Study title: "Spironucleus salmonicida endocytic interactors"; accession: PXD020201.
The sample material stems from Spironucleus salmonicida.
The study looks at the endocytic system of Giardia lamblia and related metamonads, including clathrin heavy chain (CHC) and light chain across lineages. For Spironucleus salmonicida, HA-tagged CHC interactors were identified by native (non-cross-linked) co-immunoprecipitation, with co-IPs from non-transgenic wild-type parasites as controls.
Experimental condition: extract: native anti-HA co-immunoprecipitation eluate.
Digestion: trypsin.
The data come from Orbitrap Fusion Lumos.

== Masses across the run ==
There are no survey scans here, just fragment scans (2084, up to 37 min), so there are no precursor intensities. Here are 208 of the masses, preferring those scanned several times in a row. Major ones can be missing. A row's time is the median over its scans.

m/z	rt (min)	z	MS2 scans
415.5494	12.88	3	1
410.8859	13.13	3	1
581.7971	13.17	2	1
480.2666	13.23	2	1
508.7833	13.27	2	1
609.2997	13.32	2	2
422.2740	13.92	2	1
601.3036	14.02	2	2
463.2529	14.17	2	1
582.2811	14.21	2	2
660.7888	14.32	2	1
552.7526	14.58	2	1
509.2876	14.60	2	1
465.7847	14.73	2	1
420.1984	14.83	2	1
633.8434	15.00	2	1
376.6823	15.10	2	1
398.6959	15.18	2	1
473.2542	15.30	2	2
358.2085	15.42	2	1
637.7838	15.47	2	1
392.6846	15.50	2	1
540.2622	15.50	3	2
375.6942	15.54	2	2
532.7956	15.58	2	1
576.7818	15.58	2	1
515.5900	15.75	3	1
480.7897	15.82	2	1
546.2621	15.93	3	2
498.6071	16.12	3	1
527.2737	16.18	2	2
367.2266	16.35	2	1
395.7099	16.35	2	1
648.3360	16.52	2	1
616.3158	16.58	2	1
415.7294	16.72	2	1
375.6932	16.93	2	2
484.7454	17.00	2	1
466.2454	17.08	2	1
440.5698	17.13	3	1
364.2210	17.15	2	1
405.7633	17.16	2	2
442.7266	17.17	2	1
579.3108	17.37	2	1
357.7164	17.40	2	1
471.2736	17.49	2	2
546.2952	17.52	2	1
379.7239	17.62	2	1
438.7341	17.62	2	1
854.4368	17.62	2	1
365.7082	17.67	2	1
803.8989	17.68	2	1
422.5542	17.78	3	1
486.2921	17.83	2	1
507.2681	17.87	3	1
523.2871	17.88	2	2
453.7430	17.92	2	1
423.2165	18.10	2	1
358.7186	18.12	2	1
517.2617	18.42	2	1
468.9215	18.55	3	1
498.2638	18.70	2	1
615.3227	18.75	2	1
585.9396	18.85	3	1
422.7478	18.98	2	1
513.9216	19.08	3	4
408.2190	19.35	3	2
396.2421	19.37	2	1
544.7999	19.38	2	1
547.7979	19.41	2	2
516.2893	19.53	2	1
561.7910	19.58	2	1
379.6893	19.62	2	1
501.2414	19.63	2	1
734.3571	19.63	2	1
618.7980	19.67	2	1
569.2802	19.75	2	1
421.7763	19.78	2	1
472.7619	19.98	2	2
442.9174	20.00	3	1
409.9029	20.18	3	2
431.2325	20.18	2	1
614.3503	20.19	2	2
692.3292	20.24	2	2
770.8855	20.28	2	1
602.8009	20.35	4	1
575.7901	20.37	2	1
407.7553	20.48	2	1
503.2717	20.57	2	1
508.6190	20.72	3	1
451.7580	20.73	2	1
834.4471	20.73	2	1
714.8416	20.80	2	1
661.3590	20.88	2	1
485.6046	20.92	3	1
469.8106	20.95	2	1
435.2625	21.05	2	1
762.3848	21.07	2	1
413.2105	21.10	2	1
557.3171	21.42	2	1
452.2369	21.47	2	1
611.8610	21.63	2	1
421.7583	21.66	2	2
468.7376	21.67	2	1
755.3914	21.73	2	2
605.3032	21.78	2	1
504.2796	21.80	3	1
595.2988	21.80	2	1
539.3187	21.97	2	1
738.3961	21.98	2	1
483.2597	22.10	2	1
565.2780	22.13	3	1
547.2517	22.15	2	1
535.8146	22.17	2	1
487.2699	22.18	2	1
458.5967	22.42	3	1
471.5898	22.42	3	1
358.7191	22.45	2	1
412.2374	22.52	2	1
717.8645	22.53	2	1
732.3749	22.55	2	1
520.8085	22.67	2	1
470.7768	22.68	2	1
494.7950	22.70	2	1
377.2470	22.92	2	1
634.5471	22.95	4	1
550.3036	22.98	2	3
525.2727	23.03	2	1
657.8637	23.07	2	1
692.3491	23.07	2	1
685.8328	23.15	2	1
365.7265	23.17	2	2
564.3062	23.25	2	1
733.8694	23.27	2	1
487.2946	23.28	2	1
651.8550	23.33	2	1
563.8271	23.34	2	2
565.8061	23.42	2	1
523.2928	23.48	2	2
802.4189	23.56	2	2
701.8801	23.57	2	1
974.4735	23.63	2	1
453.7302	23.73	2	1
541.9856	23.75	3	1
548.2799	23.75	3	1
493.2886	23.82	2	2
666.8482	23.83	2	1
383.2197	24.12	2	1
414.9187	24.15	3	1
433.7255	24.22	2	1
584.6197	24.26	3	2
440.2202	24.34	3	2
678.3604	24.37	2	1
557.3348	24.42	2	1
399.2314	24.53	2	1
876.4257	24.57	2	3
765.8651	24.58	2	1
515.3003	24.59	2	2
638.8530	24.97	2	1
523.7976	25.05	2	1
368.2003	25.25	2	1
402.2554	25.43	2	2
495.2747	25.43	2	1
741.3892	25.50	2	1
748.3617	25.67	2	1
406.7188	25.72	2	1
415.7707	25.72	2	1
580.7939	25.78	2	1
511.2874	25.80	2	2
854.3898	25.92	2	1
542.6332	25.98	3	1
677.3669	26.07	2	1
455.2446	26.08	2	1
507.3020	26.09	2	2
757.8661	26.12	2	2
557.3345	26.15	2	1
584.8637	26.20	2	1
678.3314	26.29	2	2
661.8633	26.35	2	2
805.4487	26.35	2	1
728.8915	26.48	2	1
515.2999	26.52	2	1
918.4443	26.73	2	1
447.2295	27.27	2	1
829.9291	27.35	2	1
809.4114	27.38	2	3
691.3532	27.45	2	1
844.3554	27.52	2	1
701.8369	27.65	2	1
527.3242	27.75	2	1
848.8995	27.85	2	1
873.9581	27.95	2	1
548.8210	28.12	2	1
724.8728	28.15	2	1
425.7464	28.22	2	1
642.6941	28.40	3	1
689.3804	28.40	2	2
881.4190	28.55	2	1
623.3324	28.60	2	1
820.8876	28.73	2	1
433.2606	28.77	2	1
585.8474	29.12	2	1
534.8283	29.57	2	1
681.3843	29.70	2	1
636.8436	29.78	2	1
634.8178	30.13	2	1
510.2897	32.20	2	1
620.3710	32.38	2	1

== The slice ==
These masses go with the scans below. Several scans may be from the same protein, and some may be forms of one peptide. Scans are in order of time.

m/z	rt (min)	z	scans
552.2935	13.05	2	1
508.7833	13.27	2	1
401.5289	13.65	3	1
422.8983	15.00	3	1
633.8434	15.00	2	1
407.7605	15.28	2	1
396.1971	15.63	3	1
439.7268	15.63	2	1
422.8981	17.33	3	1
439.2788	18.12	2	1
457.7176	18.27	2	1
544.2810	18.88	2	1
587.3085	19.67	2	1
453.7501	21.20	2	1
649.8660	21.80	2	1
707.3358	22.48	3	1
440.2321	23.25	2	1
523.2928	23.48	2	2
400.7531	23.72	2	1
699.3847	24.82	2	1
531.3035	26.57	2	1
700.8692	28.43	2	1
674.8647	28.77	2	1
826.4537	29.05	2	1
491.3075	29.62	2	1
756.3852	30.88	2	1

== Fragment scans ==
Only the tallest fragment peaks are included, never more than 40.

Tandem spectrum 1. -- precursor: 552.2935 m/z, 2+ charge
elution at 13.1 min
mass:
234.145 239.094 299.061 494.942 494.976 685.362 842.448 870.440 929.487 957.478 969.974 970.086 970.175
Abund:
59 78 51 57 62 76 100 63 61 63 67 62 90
Proposed peptide: LRDGSGVNASK
Confidence: 0.80
Other candidates: n/a
From: Kinase (SS50377_16981, V6LFJ1), if the peptide is right
Fragment annotation: 842.448 (a(9)); 685.362 (b(7)); 870.440 (b(9)); 957.478 (b(10)); 234.145 (y(2))

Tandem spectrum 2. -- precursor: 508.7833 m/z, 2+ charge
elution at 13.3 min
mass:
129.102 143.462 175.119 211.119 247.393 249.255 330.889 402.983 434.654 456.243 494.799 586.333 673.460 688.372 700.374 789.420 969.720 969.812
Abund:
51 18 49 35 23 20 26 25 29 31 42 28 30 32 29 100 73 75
Proposed peptide: ARTSGINAAR
Confidence: 0.99
Other candidates: n/a
From: Ribosomal protein S23 (SS50377_11220, V6LWI2)
Fragment annotation: 789.420 (y(8)); 175.119 (y(1)); 211.119 (b(2)-NH3); 688.372 (y(7)); 700.374 (b(7)); 586.333 (b(6))

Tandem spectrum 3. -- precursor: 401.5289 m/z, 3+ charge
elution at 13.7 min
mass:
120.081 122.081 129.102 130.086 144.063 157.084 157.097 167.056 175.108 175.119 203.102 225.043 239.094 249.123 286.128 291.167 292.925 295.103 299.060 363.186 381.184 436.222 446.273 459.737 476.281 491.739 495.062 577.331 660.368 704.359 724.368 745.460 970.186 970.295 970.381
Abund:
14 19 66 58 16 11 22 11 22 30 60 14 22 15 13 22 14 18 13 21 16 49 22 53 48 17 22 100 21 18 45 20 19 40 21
Proposed peptide: TTEFM(+15.99)TGKGSK
Confidence: 0.99
Other candidates: n/a
From: Uncharacterized protein (SS50377_11905, V6LUQ4)
Fragment annotation: 577.331 (y(6)); 129.102 (y(1)-H2O); 203.102 (b(2)); 130.086 (y(1)-NH3); 436.222 (y(8) 2+); 476.281 (y(5)); 724.368 (y(7)); 291.167 (y(3)); 175.108 (a(2)); 660.368 (y(7)-CH4SO); 491.739 (y(9)-H2O 2+); 120.081 (imm. F)

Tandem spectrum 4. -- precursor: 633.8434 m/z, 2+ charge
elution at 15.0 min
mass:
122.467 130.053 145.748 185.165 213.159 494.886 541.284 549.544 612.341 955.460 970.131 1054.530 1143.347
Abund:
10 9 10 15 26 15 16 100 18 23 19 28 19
Proposed peptide: VIVNNDVHTGAK
Confidence: 0.90
Other candidates: n/a
From: Glucokinase (SS50377_10915, V6LW78)
Fragment annotation: 1054.530 (y(10)); 213.159 (b(2)); 955.460 (y(9)); 612.341 (y(6)); 185.165 (a(2))

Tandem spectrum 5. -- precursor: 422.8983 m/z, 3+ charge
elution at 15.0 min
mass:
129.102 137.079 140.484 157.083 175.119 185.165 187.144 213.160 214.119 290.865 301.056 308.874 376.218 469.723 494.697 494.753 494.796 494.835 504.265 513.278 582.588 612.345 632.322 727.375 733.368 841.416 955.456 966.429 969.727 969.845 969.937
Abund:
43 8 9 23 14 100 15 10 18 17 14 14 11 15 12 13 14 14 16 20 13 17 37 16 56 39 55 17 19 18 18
The same neutral mass as scan 4, in a different charge state and at about the same time. The peaks in common include scan 4's b(2), y(6) and y(9).
Proposed peptide: VIVNNDVHTGAK
Confidence: 0.99
Other candidates: n/a
From: Glucokinase (SS50377_10915, V6LW78)
Fragment annotation: 185.165 (a(2)); 955.456 (y(9)); 129.102 (y(1)-H2O); 841.416 (y(8)); 513.278 (y(5)); 214.119 (VN internal); 612.345 (y(6)); 727.375 (y(7)); 469.723 (y(9)-NH3 2+); 376.218 (y(4)); 213.160 (b(2))

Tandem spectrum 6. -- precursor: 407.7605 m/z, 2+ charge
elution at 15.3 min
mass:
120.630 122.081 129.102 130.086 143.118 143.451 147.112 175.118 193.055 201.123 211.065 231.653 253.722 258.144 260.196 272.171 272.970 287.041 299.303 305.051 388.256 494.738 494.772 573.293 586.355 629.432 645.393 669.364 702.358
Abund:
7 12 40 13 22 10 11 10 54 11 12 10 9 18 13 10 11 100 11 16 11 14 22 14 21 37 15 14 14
Proposed peptide: no reliable match

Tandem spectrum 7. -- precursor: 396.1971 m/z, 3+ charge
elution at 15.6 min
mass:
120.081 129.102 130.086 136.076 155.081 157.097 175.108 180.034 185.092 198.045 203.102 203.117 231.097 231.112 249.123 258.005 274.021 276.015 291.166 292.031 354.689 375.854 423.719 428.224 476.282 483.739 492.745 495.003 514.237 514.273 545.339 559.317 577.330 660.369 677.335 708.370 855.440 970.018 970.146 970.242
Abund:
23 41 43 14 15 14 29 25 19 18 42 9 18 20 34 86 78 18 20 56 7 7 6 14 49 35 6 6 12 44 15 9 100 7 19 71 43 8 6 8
Against scan 3, the neutral mass is about 16.00 Da lighter. Recurring here: scan 3's b(2), y(3), y(5) and y(6). Shifted by that mass, divided by the ion's charge: that scan's y(7) to 708.370, y(8) 2+ to 428.224.
Proposed peptide: TTEFMTGKGSK
Confidence: 0.99
Other candidates: n/a
From: Uncharacterized protein (SS50377_11905, V6LUQ4)
Fragment annotation: 577.330 (y(6)); 708.370 (y(7)); 476.282 (y(5)); 855.440 (y(8)); 130.086 (y(1)-NH3); 203.102 (b(2)); 129.102 (y(1)-H2O); 483.739 (y(9)-H2O 2+); 175.108 (a(2)); 120.081 (imm. F); 291.166 (y(3)); 185.092 (b(2)-H2O); 231.097 (TE internal); 428.224 (y(8) 2+); 559.317 (y(6)-H2O); 354.689 (y(7) 2+); 492.745 (y(9) 2+)

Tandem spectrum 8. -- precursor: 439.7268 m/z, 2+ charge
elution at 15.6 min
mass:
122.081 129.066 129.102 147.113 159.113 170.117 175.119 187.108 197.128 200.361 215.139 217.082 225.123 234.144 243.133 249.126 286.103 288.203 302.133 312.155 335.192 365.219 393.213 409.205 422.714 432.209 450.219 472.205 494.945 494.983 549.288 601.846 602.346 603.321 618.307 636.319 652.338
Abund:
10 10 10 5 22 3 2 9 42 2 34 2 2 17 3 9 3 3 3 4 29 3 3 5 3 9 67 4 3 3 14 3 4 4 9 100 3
Proposed peptide: EISVDTSK
Confidence: 0.99
Other candidates: n/a
From: Uncharacterized protein (SS50377_18336, V6LMT2)
Fragment annotation: 636.319 (y(6)); 450.219 (y(4)); 215.139 (a(2)); 335.192 (y(3)); 159.113 (SV-CO internal); 234.144 (y(2)); 549.288 (y(5)); 129.102 (y(1)-H2O); 187.108 (SV internal); 618.307 (y(6)-H2O); 432.209 (y(4)-H2O); 147.113 (y(1)); 312.155 (b(3)-H2O); 302.133 (SVD internal); 243.133 (b(2)); 225.123 (b(2)-H2O); 217.082 (DT internal)

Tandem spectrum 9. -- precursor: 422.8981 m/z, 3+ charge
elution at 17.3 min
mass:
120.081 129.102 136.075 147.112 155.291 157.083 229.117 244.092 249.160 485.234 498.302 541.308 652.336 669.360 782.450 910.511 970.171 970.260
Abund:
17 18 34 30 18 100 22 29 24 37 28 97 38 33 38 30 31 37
Proposed peptide: IDQQIQSLGHK
Confidence: 0.99
Other candidates: n/a
From: Uncharacterized protein (SS50377_18336, V6LMT2)
Fragment annotation: 541.308 (y(5)); 782.450 (y(7)); 652.336 (y(6)-NH3); 485.234 (b(4)); 669.360 (y(6)); 910.511 (y(8)); 147.112 (y(1)); 244.092 (DQ internal); 229.117 (b(2)); 129.102 (y(1)-H2O)

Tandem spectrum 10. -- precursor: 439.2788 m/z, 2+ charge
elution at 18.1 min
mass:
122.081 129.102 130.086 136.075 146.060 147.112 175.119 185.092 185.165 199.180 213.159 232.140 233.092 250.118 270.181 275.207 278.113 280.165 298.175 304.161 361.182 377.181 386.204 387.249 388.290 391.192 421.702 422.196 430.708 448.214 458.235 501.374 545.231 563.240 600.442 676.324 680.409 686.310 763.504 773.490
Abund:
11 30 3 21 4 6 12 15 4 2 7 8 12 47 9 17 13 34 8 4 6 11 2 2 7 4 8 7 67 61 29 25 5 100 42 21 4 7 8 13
Proposed peptide: NYVLIKK
Confidence: 0.99
Other candidates: n/a
From: Kinase (SS50377_16981, V6LFJ1)
Fragment annotation: 250.118 (a(2)); 600.442 (y(5)); 129.102 (y(1)-H2O); 501.374 (y(4)); 136.075 (imm. Y); 275.207 (y(2)); 278.113 (b(2)); 377.181 (b(3)); 763.504 (y(6)); 388.290 (y(3)); 147.112 (y(1)); 130.086 (y(1)-NH3)

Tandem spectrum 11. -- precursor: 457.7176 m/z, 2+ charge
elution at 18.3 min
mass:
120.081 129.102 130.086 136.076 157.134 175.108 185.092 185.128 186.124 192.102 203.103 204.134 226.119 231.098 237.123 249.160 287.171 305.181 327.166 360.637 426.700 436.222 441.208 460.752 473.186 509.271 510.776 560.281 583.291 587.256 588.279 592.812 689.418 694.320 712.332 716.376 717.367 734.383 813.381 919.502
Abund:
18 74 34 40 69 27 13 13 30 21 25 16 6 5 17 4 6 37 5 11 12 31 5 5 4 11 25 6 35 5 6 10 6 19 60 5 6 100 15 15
Relative to scan 7, the neutral mass is about 272.15 Da lighter. The peaks in common include that scan's b(2). Shifted by that mass: scan 7's y(5) to 204.134 (y(2) here), y(6) to 305.181 (y(3) here), y(7) to 436.222 (y(4) here), y(8) to 583.291 (y(5) here).
Proposed peptide: TTEFMTGK
Confidence: 0.99
Other candidates: n/a
From: Uncharacterized protein (SS50377_11905, V6LUQ4)
Fragment annotation: 129.102 (y(1)-H2O); 712.332 (y(6)); 305.181 (y(3)); 583.291 (y(5)); 130.086 (y(1)-NH3); 436.222 (y(4)); 186.124 (y(2)-H2O); 175.108 (a(2)); 203.103 (b(2)); 694.320 (y(6)-H2O); 120.081 (imm. F); 204.134 (y(2)); 813.381 (y(7)); 185.092 (b(2)-H2O); 287.171 (y(3)-H2O)

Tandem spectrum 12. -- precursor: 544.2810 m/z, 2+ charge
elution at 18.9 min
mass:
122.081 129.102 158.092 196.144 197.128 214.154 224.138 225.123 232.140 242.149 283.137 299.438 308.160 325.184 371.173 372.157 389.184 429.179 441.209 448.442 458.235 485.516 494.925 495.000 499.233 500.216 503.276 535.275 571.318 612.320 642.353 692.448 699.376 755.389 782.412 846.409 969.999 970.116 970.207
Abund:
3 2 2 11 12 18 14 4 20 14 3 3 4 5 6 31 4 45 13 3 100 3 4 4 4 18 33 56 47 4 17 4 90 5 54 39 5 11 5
Proposed peptide: QLM(+15.99)GALPEGR
Confidence: 0.99
Other candidates: n/a
From: Uncharacterized protein (SS50377_11905, V6LUQ4)
Fragment annotation: 458.235 (y(4)); 699.376 (y(7)); 535.275 (prec-H2O 2+); 782.412 (y(8)-CH4SO); 571.318 (y(5)); 429.179 (b(4)-NH3); 846.409 (y(8)); 372.157 (b(3)-NH3); 232.140 (y(2)); 214.154 (a(2)); 500.216 (b(5)-NH3); 642.353 (y(6)); 224.138 (b(2)-H2O); 242.149 (b(2)); 441.209 (y(4)-NH3); 371.173 (b(3)-H2O); 325.184 (b(3)-CH4SO); 389.184 (b(3)); 225.123 (b(2)-NH3); 499.233 (b(5)-H2O); 612.320 (b(6)-H2O); 158.092 (y(1)-NH3)

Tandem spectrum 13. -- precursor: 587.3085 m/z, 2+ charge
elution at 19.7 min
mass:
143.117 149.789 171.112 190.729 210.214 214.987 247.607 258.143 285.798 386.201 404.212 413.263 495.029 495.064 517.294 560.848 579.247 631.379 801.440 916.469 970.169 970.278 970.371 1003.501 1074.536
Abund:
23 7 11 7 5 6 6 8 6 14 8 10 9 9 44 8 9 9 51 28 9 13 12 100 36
Proposed peptide: VASDGNILEQK
Confidence: 0.99
Other candidates: n/a
From: NT_PAP_TUTase domain-containing protein (SS50377_18645, V6LDQ3)
Fragment annotation: 1003.501 (y(9)); 801.440 (y(7)); 517.294 (y(4)); 1074.536 (y(10)); 916.469 (y(8)); 143.117 (a(2)); 386.201 (y(3)-H2O); 171.112 (b(2)); 258.143 (b(3)); 404.212 (y(3))

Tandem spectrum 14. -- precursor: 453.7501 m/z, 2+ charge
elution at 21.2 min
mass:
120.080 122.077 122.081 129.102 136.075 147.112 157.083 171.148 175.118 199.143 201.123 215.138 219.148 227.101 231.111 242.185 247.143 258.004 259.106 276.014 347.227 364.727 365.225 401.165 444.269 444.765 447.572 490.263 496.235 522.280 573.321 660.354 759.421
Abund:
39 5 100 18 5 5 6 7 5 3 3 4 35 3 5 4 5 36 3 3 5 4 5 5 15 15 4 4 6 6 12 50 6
Proposed peptide: FVSPESIK
Confidence: 0.90
Other candidates: n/a
From: Glucokinase (SS50377_10915, V6LW78)
Fragment annotation: 660.354 (y(6)); 120.080 (imm. F); 219.148 (a(2)); 129.102 (y(1)-H2O); 573.321 (y(5)); 759.421 (y(7)); 347.227 (y(3)); 401.165 (SPES internal); 147.112 (y(1)); 247.143 (b(2)); 242.185 (y(2)-H2O)

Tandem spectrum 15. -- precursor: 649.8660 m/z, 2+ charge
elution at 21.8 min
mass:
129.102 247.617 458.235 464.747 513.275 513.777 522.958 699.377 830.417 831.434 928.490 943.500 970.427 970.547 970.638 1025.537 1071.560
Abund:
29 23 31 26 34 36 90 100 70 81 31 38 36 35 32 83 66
Proposed peptide: VKQLMGALPEGR
Confidence: 0.90
Other candidates: n/a
From: Uncharacterized protein (SS50377_11905, V6LUQ4)
Fragment annotation: 699.377 (y(7)); 830.417 (y(8)); 1071.560 (y(10)); 943.500 (y(9)); 458.235 (y(4))

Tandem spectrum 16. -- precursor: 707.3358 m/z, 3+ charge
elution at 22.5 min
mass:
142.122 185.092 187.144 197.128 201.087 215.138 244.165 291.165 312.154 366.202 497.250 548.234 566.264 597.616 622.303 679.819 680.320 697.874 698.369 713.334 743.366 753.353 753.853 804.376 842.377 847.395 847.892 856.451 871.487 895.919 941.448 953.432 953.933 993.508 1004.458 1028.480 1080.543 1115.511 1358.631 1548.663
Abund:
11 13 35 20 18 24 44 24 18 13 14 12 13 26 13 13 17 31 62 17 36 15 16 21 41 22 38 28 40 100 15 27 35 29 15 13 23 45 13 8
Proposed peptide: ITDPSTFDYSHINEQQPK
Confidence: 0.99
Other candidates: n/a
From: Uncharacterized protein (SS50377_18336, V6LMT2)
Fragment annotation: 895.919 (y(15) 2+); 244.165 (y(2)); 847.892 (y(14) 2+ iso1); 743.366 (y(6)); 187.144 (a(2)); 953.933 (y(16) 2+ iso1); 993.508 (y(8)); 856.451 (y(7)); 953.432 (y(16) 2+); 597.616 (y(15) 3+); 215.138 (b(2)); 1080.543 (y(9)); 847.395 (y(14) 2+); 197.128 (b(2)-H2O); 312.154 (b(3)-H2O); 680.320 (y(11) 2+ iso1); 753.853 (y(12) 2+ iso1); 753.353 (y(12) 2+); 1358.631 (y(11)); 185.092 (PS internal); 679.819 (y(11) 2+); 622.303 (y(10) 2+); 548.234 (PSTFD internal)
Probably mixed in: EAVSSVEFYNNR [z=2] - 201.087 (b(2)); 566.264 (y(4)); 713.334 (y(5)); 842.377 (y(6)); 941.448 (y(7)); 1028.480 (y(8)); 1115.511 (y(9))

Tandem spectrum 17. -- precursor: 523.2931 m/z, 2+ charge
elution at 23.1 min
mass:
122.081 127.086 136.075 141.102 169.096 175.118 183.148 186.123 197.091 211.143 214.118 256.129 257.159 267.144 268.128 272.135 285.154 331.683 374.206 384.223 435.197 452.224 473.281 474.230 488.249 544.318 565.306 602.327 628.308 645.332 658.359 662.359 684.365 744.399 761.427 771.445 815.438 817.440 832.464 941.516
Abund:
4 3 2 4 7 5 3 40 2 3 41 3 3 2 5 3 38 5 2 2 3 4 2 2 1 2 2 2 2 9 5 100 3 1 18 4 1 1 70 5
Proposed peptide: none found

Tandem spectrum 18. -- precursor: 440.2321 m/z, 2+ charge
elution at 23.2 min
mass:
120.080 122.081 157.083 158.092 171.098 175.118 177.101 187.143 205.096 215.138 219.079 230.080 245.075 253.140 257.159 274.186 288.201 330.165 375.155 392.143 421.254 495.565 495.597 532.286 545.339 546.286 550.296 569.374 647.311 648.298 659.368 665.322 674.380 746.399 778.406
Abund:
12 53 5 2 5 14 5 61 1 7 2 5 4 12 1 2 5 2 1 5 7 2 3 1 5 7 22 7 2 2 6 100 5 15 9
Proposed peptide: TLDEFVR
Confidence: 0.99
Other candidates: n/a
From: NT_PAP_TUTase domain-containing protein (SS50377_18645, V6LDQ3)
Fragment annotation: 665.322 (y(5)); 187.143 (a(2)); 550.296 (y(4)); 175.118 (y(1)); 120.080 (imm. F); 778.406 (y(6)); 215.138 (b(2)); 421.254 (y(3)); 392.143 (DEF internal); 245.075 (DE internal); 648.298 (y(5)-NH3); 158.092 (y(1)-NH3); 274.186 (y(2)); 330.165 (b(3)); 647.311 (y(5)-H2O); 257.159 (y(2)-NH3); 532.286 (y(4)-H2O)

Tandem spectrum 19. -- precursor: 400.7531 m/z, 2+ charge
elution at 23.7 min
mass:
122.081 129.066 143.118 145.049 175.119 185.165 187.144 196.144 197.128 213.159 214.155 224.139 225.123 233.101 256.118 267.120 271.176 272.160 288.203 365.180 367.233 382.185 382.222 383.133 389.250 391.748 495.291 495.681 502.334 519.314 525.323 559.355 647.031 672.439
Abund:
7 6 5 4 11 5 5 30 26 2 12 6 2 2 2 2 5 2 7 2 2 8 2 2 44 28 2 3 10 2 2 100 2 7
Proposed peptide: QIGLTIR
Confidence: 0.90
Other candidates: QLGITLR - 0.05
Leucine and isoleucine cannot be told apart here.
From: Nucleotide-binding protein 1 (SS50377_15262, V6LJV7)
Fragment annotation, assuming the first: 559.355 (y(5)); 389.250 (y(3)); 391.748 (prec-H2O 2+); 214.155 (a(2)); 175.119 (y(1)); 502.334 (y(4)); 672.439 (y(6)); 288.203 (y(2)); 224.139 (b(2)-H2O); 271.176 (a(3)); 272.160 (GLT internal); 225.123 (b(2)-NH3); 495.291 (b(5)-H2O)

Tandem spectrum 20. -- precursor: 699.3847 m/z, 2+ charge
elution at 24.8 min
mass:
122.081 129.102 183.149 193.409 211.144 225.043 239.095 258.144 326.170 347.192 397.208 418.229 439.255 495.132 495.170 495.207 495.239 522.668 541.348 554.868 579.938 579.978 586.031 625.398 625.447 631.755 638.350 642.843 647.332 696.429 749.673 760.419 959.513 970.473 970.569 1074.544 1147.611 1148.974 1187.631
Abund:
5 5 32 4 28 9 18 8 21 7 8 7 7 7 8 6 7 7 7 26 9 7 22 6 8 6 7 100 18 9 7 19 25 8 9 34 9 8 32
Proposed peptide: IPLDAQLTQAAEK
Confidence: 0.99
Other candidates: n/a
From: Nucleotide-binding protein 1 (SS50377_15262, V6LJV7)
Fragment annotation: 642.843 (y(12) 2+); 1074.544 (y(10)); 1187.631 (y(11)); 183.149 (a(2)); 211.144 (b(2)); 959.513 (y(9)); 326.170 (PLD internal); 760.419 (y(7)); 647.332 (y(6)); 258.144 (y(2)-H2O); 397.208 (PLDA internal); 439.255 (b(4)); 418.229 (y(4)); 347.192 (y(3)); 638.350 (b(6)); 129.102 (y(1)-H2O)

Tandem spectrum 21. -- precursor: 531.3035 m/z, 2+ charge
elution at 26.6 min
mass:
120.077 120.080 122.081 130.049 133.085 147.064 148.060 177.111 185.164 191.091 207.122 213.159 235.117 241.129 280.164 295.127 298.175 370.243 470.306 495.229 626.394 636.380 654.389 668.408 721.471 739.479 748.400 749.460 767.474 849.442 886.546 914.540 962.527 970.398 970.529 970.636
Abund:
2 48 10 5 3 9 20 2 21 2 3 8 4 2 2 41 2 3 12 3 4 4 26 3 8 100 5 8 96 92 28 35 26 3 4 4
Proposed peptide: VLTRPSIFE
Confidence: 0.99
Other candidates: n/a
From: Uncharacterized protein (SS50377_18336, V6LMT2)
Fragment annotation: 739.479 (a(7)); 767.474 (b(7)); 849.442 (y(7)); 120.080 (imm. F); 295.127 (y(2)); 914.540 (b(8)); 886.546 (a(8)); 962.527 (y(8)); 654.389 (b(6)); 185.164 (a(2)); 148.060 (y(1)); 470.306 (b(4)); 213.159 (b(2)); 749.460 (b(7)-H2O); 130.049 (y(1)-H2O); 748.400 (y(6)); 636.380 (b(6)-H2O); 626.394 (a(6)); 298.175 (PSI internal); 280.164 (PSI-H2O internal)

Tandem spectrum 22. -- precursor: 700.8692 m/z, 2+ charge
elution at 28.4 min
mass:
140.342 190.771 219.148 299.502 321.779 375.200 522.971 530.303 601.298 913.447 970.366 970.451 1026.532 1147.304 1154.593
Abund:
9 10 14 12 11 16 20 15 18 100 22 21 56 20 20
Proposed peptide: VFQLGYYNIQR
Confidence: 0.90
Other candidates: n/a
From: NT_PAP_TUTase domain-containing protein (SS50377_18645, V6LDQ3)
Fragment annotation: 913.447 (y(7)); 1026.532 (y(8)); 1154.593 (y(9)); 375.200 (b(3)); 530.303 (y(4)); 219.148 (a(2))

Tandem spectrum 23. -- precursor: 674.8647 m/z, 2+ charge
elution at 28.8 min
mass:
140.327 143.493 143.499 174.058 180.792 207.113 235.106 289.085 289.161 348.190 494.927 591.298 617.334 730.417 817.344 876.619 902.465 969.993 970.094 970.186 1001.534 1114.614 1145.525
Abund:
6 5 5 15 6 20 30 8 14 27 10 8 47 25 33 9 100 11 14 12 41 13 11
Proposed peptide: SFIVGDIGGTNLR
Confidence: 0.90
Other candidates: n/a
From: Glucokinase (SS50377_10915, V6LW78)
Fragment annotation: 902.465 (y(9)); 617.334 (y(6)); 1001.534 (y(10)); 235.106 (b(2)); 348.190 (b(3)); 730.417 (y(7)); 207.113 (a(2)); 1114.614 (y(11))

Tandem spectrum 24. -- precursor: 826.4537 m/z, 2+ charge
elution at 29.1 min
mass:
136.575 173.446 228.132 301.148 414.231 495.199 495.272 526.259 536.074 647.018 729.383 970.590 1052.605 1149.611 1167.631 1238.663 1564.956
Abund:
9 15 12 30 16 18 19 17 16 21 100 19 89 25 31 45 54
Proposed peptide: SVNIADPLLPSNNIGK
Confidence: 0.90
Other candidates: n/a
From: NT_PAP_TUTase domain-containing protein (SS50377_18645, V6LDQ3)
Fragment annotation: 729.383 (y(7)); 1052.605 (y(10)); 1238.663 (y(12)); 1167.631 (y(11)); 301.148 (b(3)); 1149.611 (y(11)-H2O); 526.259 (PSNNI internal); 414.231 (b(4)); 228.132 (NI internal)

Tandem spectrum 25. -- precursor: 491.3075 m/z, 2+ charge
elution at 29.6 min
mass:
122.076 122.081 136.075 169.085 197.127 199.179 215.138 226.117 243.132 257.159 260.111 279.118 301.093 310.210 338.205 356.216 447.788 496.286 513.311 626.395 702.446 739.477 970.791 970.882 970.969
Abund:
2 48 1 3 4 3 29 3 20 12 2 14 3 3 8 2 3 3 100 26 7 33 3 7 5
Proposed peptide: ELLLPQIR
Confidence: 0.90
Other candidates: n/a
From: Uncharacterized protein (SS50377_18336, V6LMT2)
Fragment annotation: 513.311 (y(4)); 739.477 (y(6)); 215.138 (a(2)); 626.395 (y(5)); 243.132 (b(2)); 257.159 (y(4) 2+); 338.205 (b(3)-H2O); 496.286 (y(4)-NH3); 226.117 (PQ internal); 356.216 (b(3))

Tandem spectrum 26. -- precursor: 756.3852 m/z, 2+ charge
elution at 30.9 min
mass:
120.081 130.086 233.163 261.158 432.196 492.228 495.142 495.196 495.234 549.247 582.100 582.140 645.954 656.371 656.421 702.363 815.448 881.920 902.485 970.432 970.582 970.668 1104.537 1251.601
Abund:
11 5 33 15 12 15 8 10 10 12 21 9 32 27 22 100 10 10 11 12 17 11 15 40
Proposed peptide: LFFSDSIPISEEK
Confidence: 0.99
Other candidates: n/a
From: ribose-phosphate diphosphokinase (SS50377_16829, V6LFY1)
Fragment annotation: 702.363 (y(6)); 1251.601 (y(11)); 233.163 (a(2)); 492.228 (y(4)); 1104.537 (y(10)); 261.158 (b(2)); 120.081 (imm. F); 902.485 (y(8)); 815.448 (y(7)); 130.086 (y(1)-NH3)

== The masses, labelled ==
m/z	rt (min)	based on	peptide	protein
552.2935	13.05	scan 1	LRDGSGVNASK (uncertain)	Kinase (V6LFJ1), if the peptide is right
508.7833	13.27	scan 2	ARTSGINAAR	Ribosomal protein S23 (V6LWI2)
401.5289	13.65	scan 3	TTEFM(+15.99)TGKGSK	Uncharacterized protein (V6LUQ4)
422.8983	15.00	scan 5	VIVNNDVHTGAK	Glucokinase (V6LW78)
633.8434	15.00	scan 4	VIVNNDVHTGAK	Glucokinase (V6LW78)
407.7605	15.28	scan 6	no label	-
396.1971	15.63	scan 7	TTEFMTGKGSK	Uncharacterized protein (V6LUQ4)
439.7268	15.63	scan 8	EISVDTSK	Uncharacterized protein (V6LMT2)
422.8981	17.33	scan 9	IDQQIQSLGHK	Uncharacterized protein (V6LMT2)
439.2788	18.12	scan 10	NYVLIKK	Kinase (V6LFJ1)
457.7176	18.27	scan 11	TTEFMTGK	Uncharacterized protein (V6LUQ4)
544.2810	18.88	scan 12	QLM(+15.99)GALPEGR	Uncharacterized protein (V6LUQ4)
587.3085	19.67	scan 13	VASDGNILEQK	NT_PAP_TUTase domain-containing protein (V6LDQ3)
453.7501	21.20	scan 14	FVSPESIK	Glucokinase (V6LW78)
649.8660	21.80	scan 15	VKQLMGALPEGR	Uncharacterized protein (V6LUQ4)
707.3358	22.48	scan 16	ITDPSTFDYSHINEQQPK	Uncharacterized protein (V6LMT2)
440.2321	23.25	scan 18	TLDEFVR	NT_PAP_TUTase domain-containing protein (V6LDQ3)
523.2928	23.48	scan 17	no label	-
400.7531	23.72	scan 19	QIGLTIR	Nucleotide-binding protein 1 (V6LJV7)
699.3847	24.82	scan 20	IPLDAQLTQAAEK	Nucleotide-binding protein 1 (V6LJV7)
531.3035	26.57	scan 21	VLTRPSIFE	Uncharacterized protein (V6LMT2)
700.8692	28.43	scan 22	VFQLGYYNIQR	NT_PAP_TUTase domain-containing protein (V6LDQ3)
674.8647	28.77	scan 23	SFIVGDIGGTNLR	Glucokinase (V6LW78)
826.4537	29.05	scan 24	SVNIADPLLPSNNIGK	NT_PAP_TUTase domain-containing protein (V6LDQ3)
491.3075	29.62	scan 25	ELLLPQIR	Uncharacterized protein (V6LMT2)
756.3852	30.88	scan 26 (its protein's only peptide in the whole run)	LFFSDSIPISEEK	ribose-phosphate diphosphokinase (V6LFY1) (rests on one peptide)

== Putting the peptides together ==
- Scans 3, 7, 11, 12 and 15: 4 peptides of Uncharacterized protein (SS50377_11905, V6LUQ4). These scans cover residues 264-274 and 278-289 of its 337 residues.
- Scans 4, 5, 14 and 23: 3 peptides of Glucokinase (SS50377_10915, V6LW78). These scans cover residues 19-31 and 127-146 of its 354 residues.
- Scans 8, 9, 16, 21 and 25: 5 peptides of Uncharacterized protein (SS50377_18336, V6LMT2). These scans cover residues 34-44, 79-86, 258-275, 320-327 and 372-380 of its 380 residues.
- Scans 13, 18, 22 and 24: 4 peptides of NT_PAP_TUTase domain-containing protein (SS50377_18645, V6LDQ3). These scans cover residues 276-286, 339-345, 364-379 and 392-402 of its 477 residues.
- Scans 19 and 20: 2 peptides of Nucleotide-binding protein 1 (SS50377_15262, V6LJV7). These scans cover residues 226-232 and 275-287 of its 315 residues.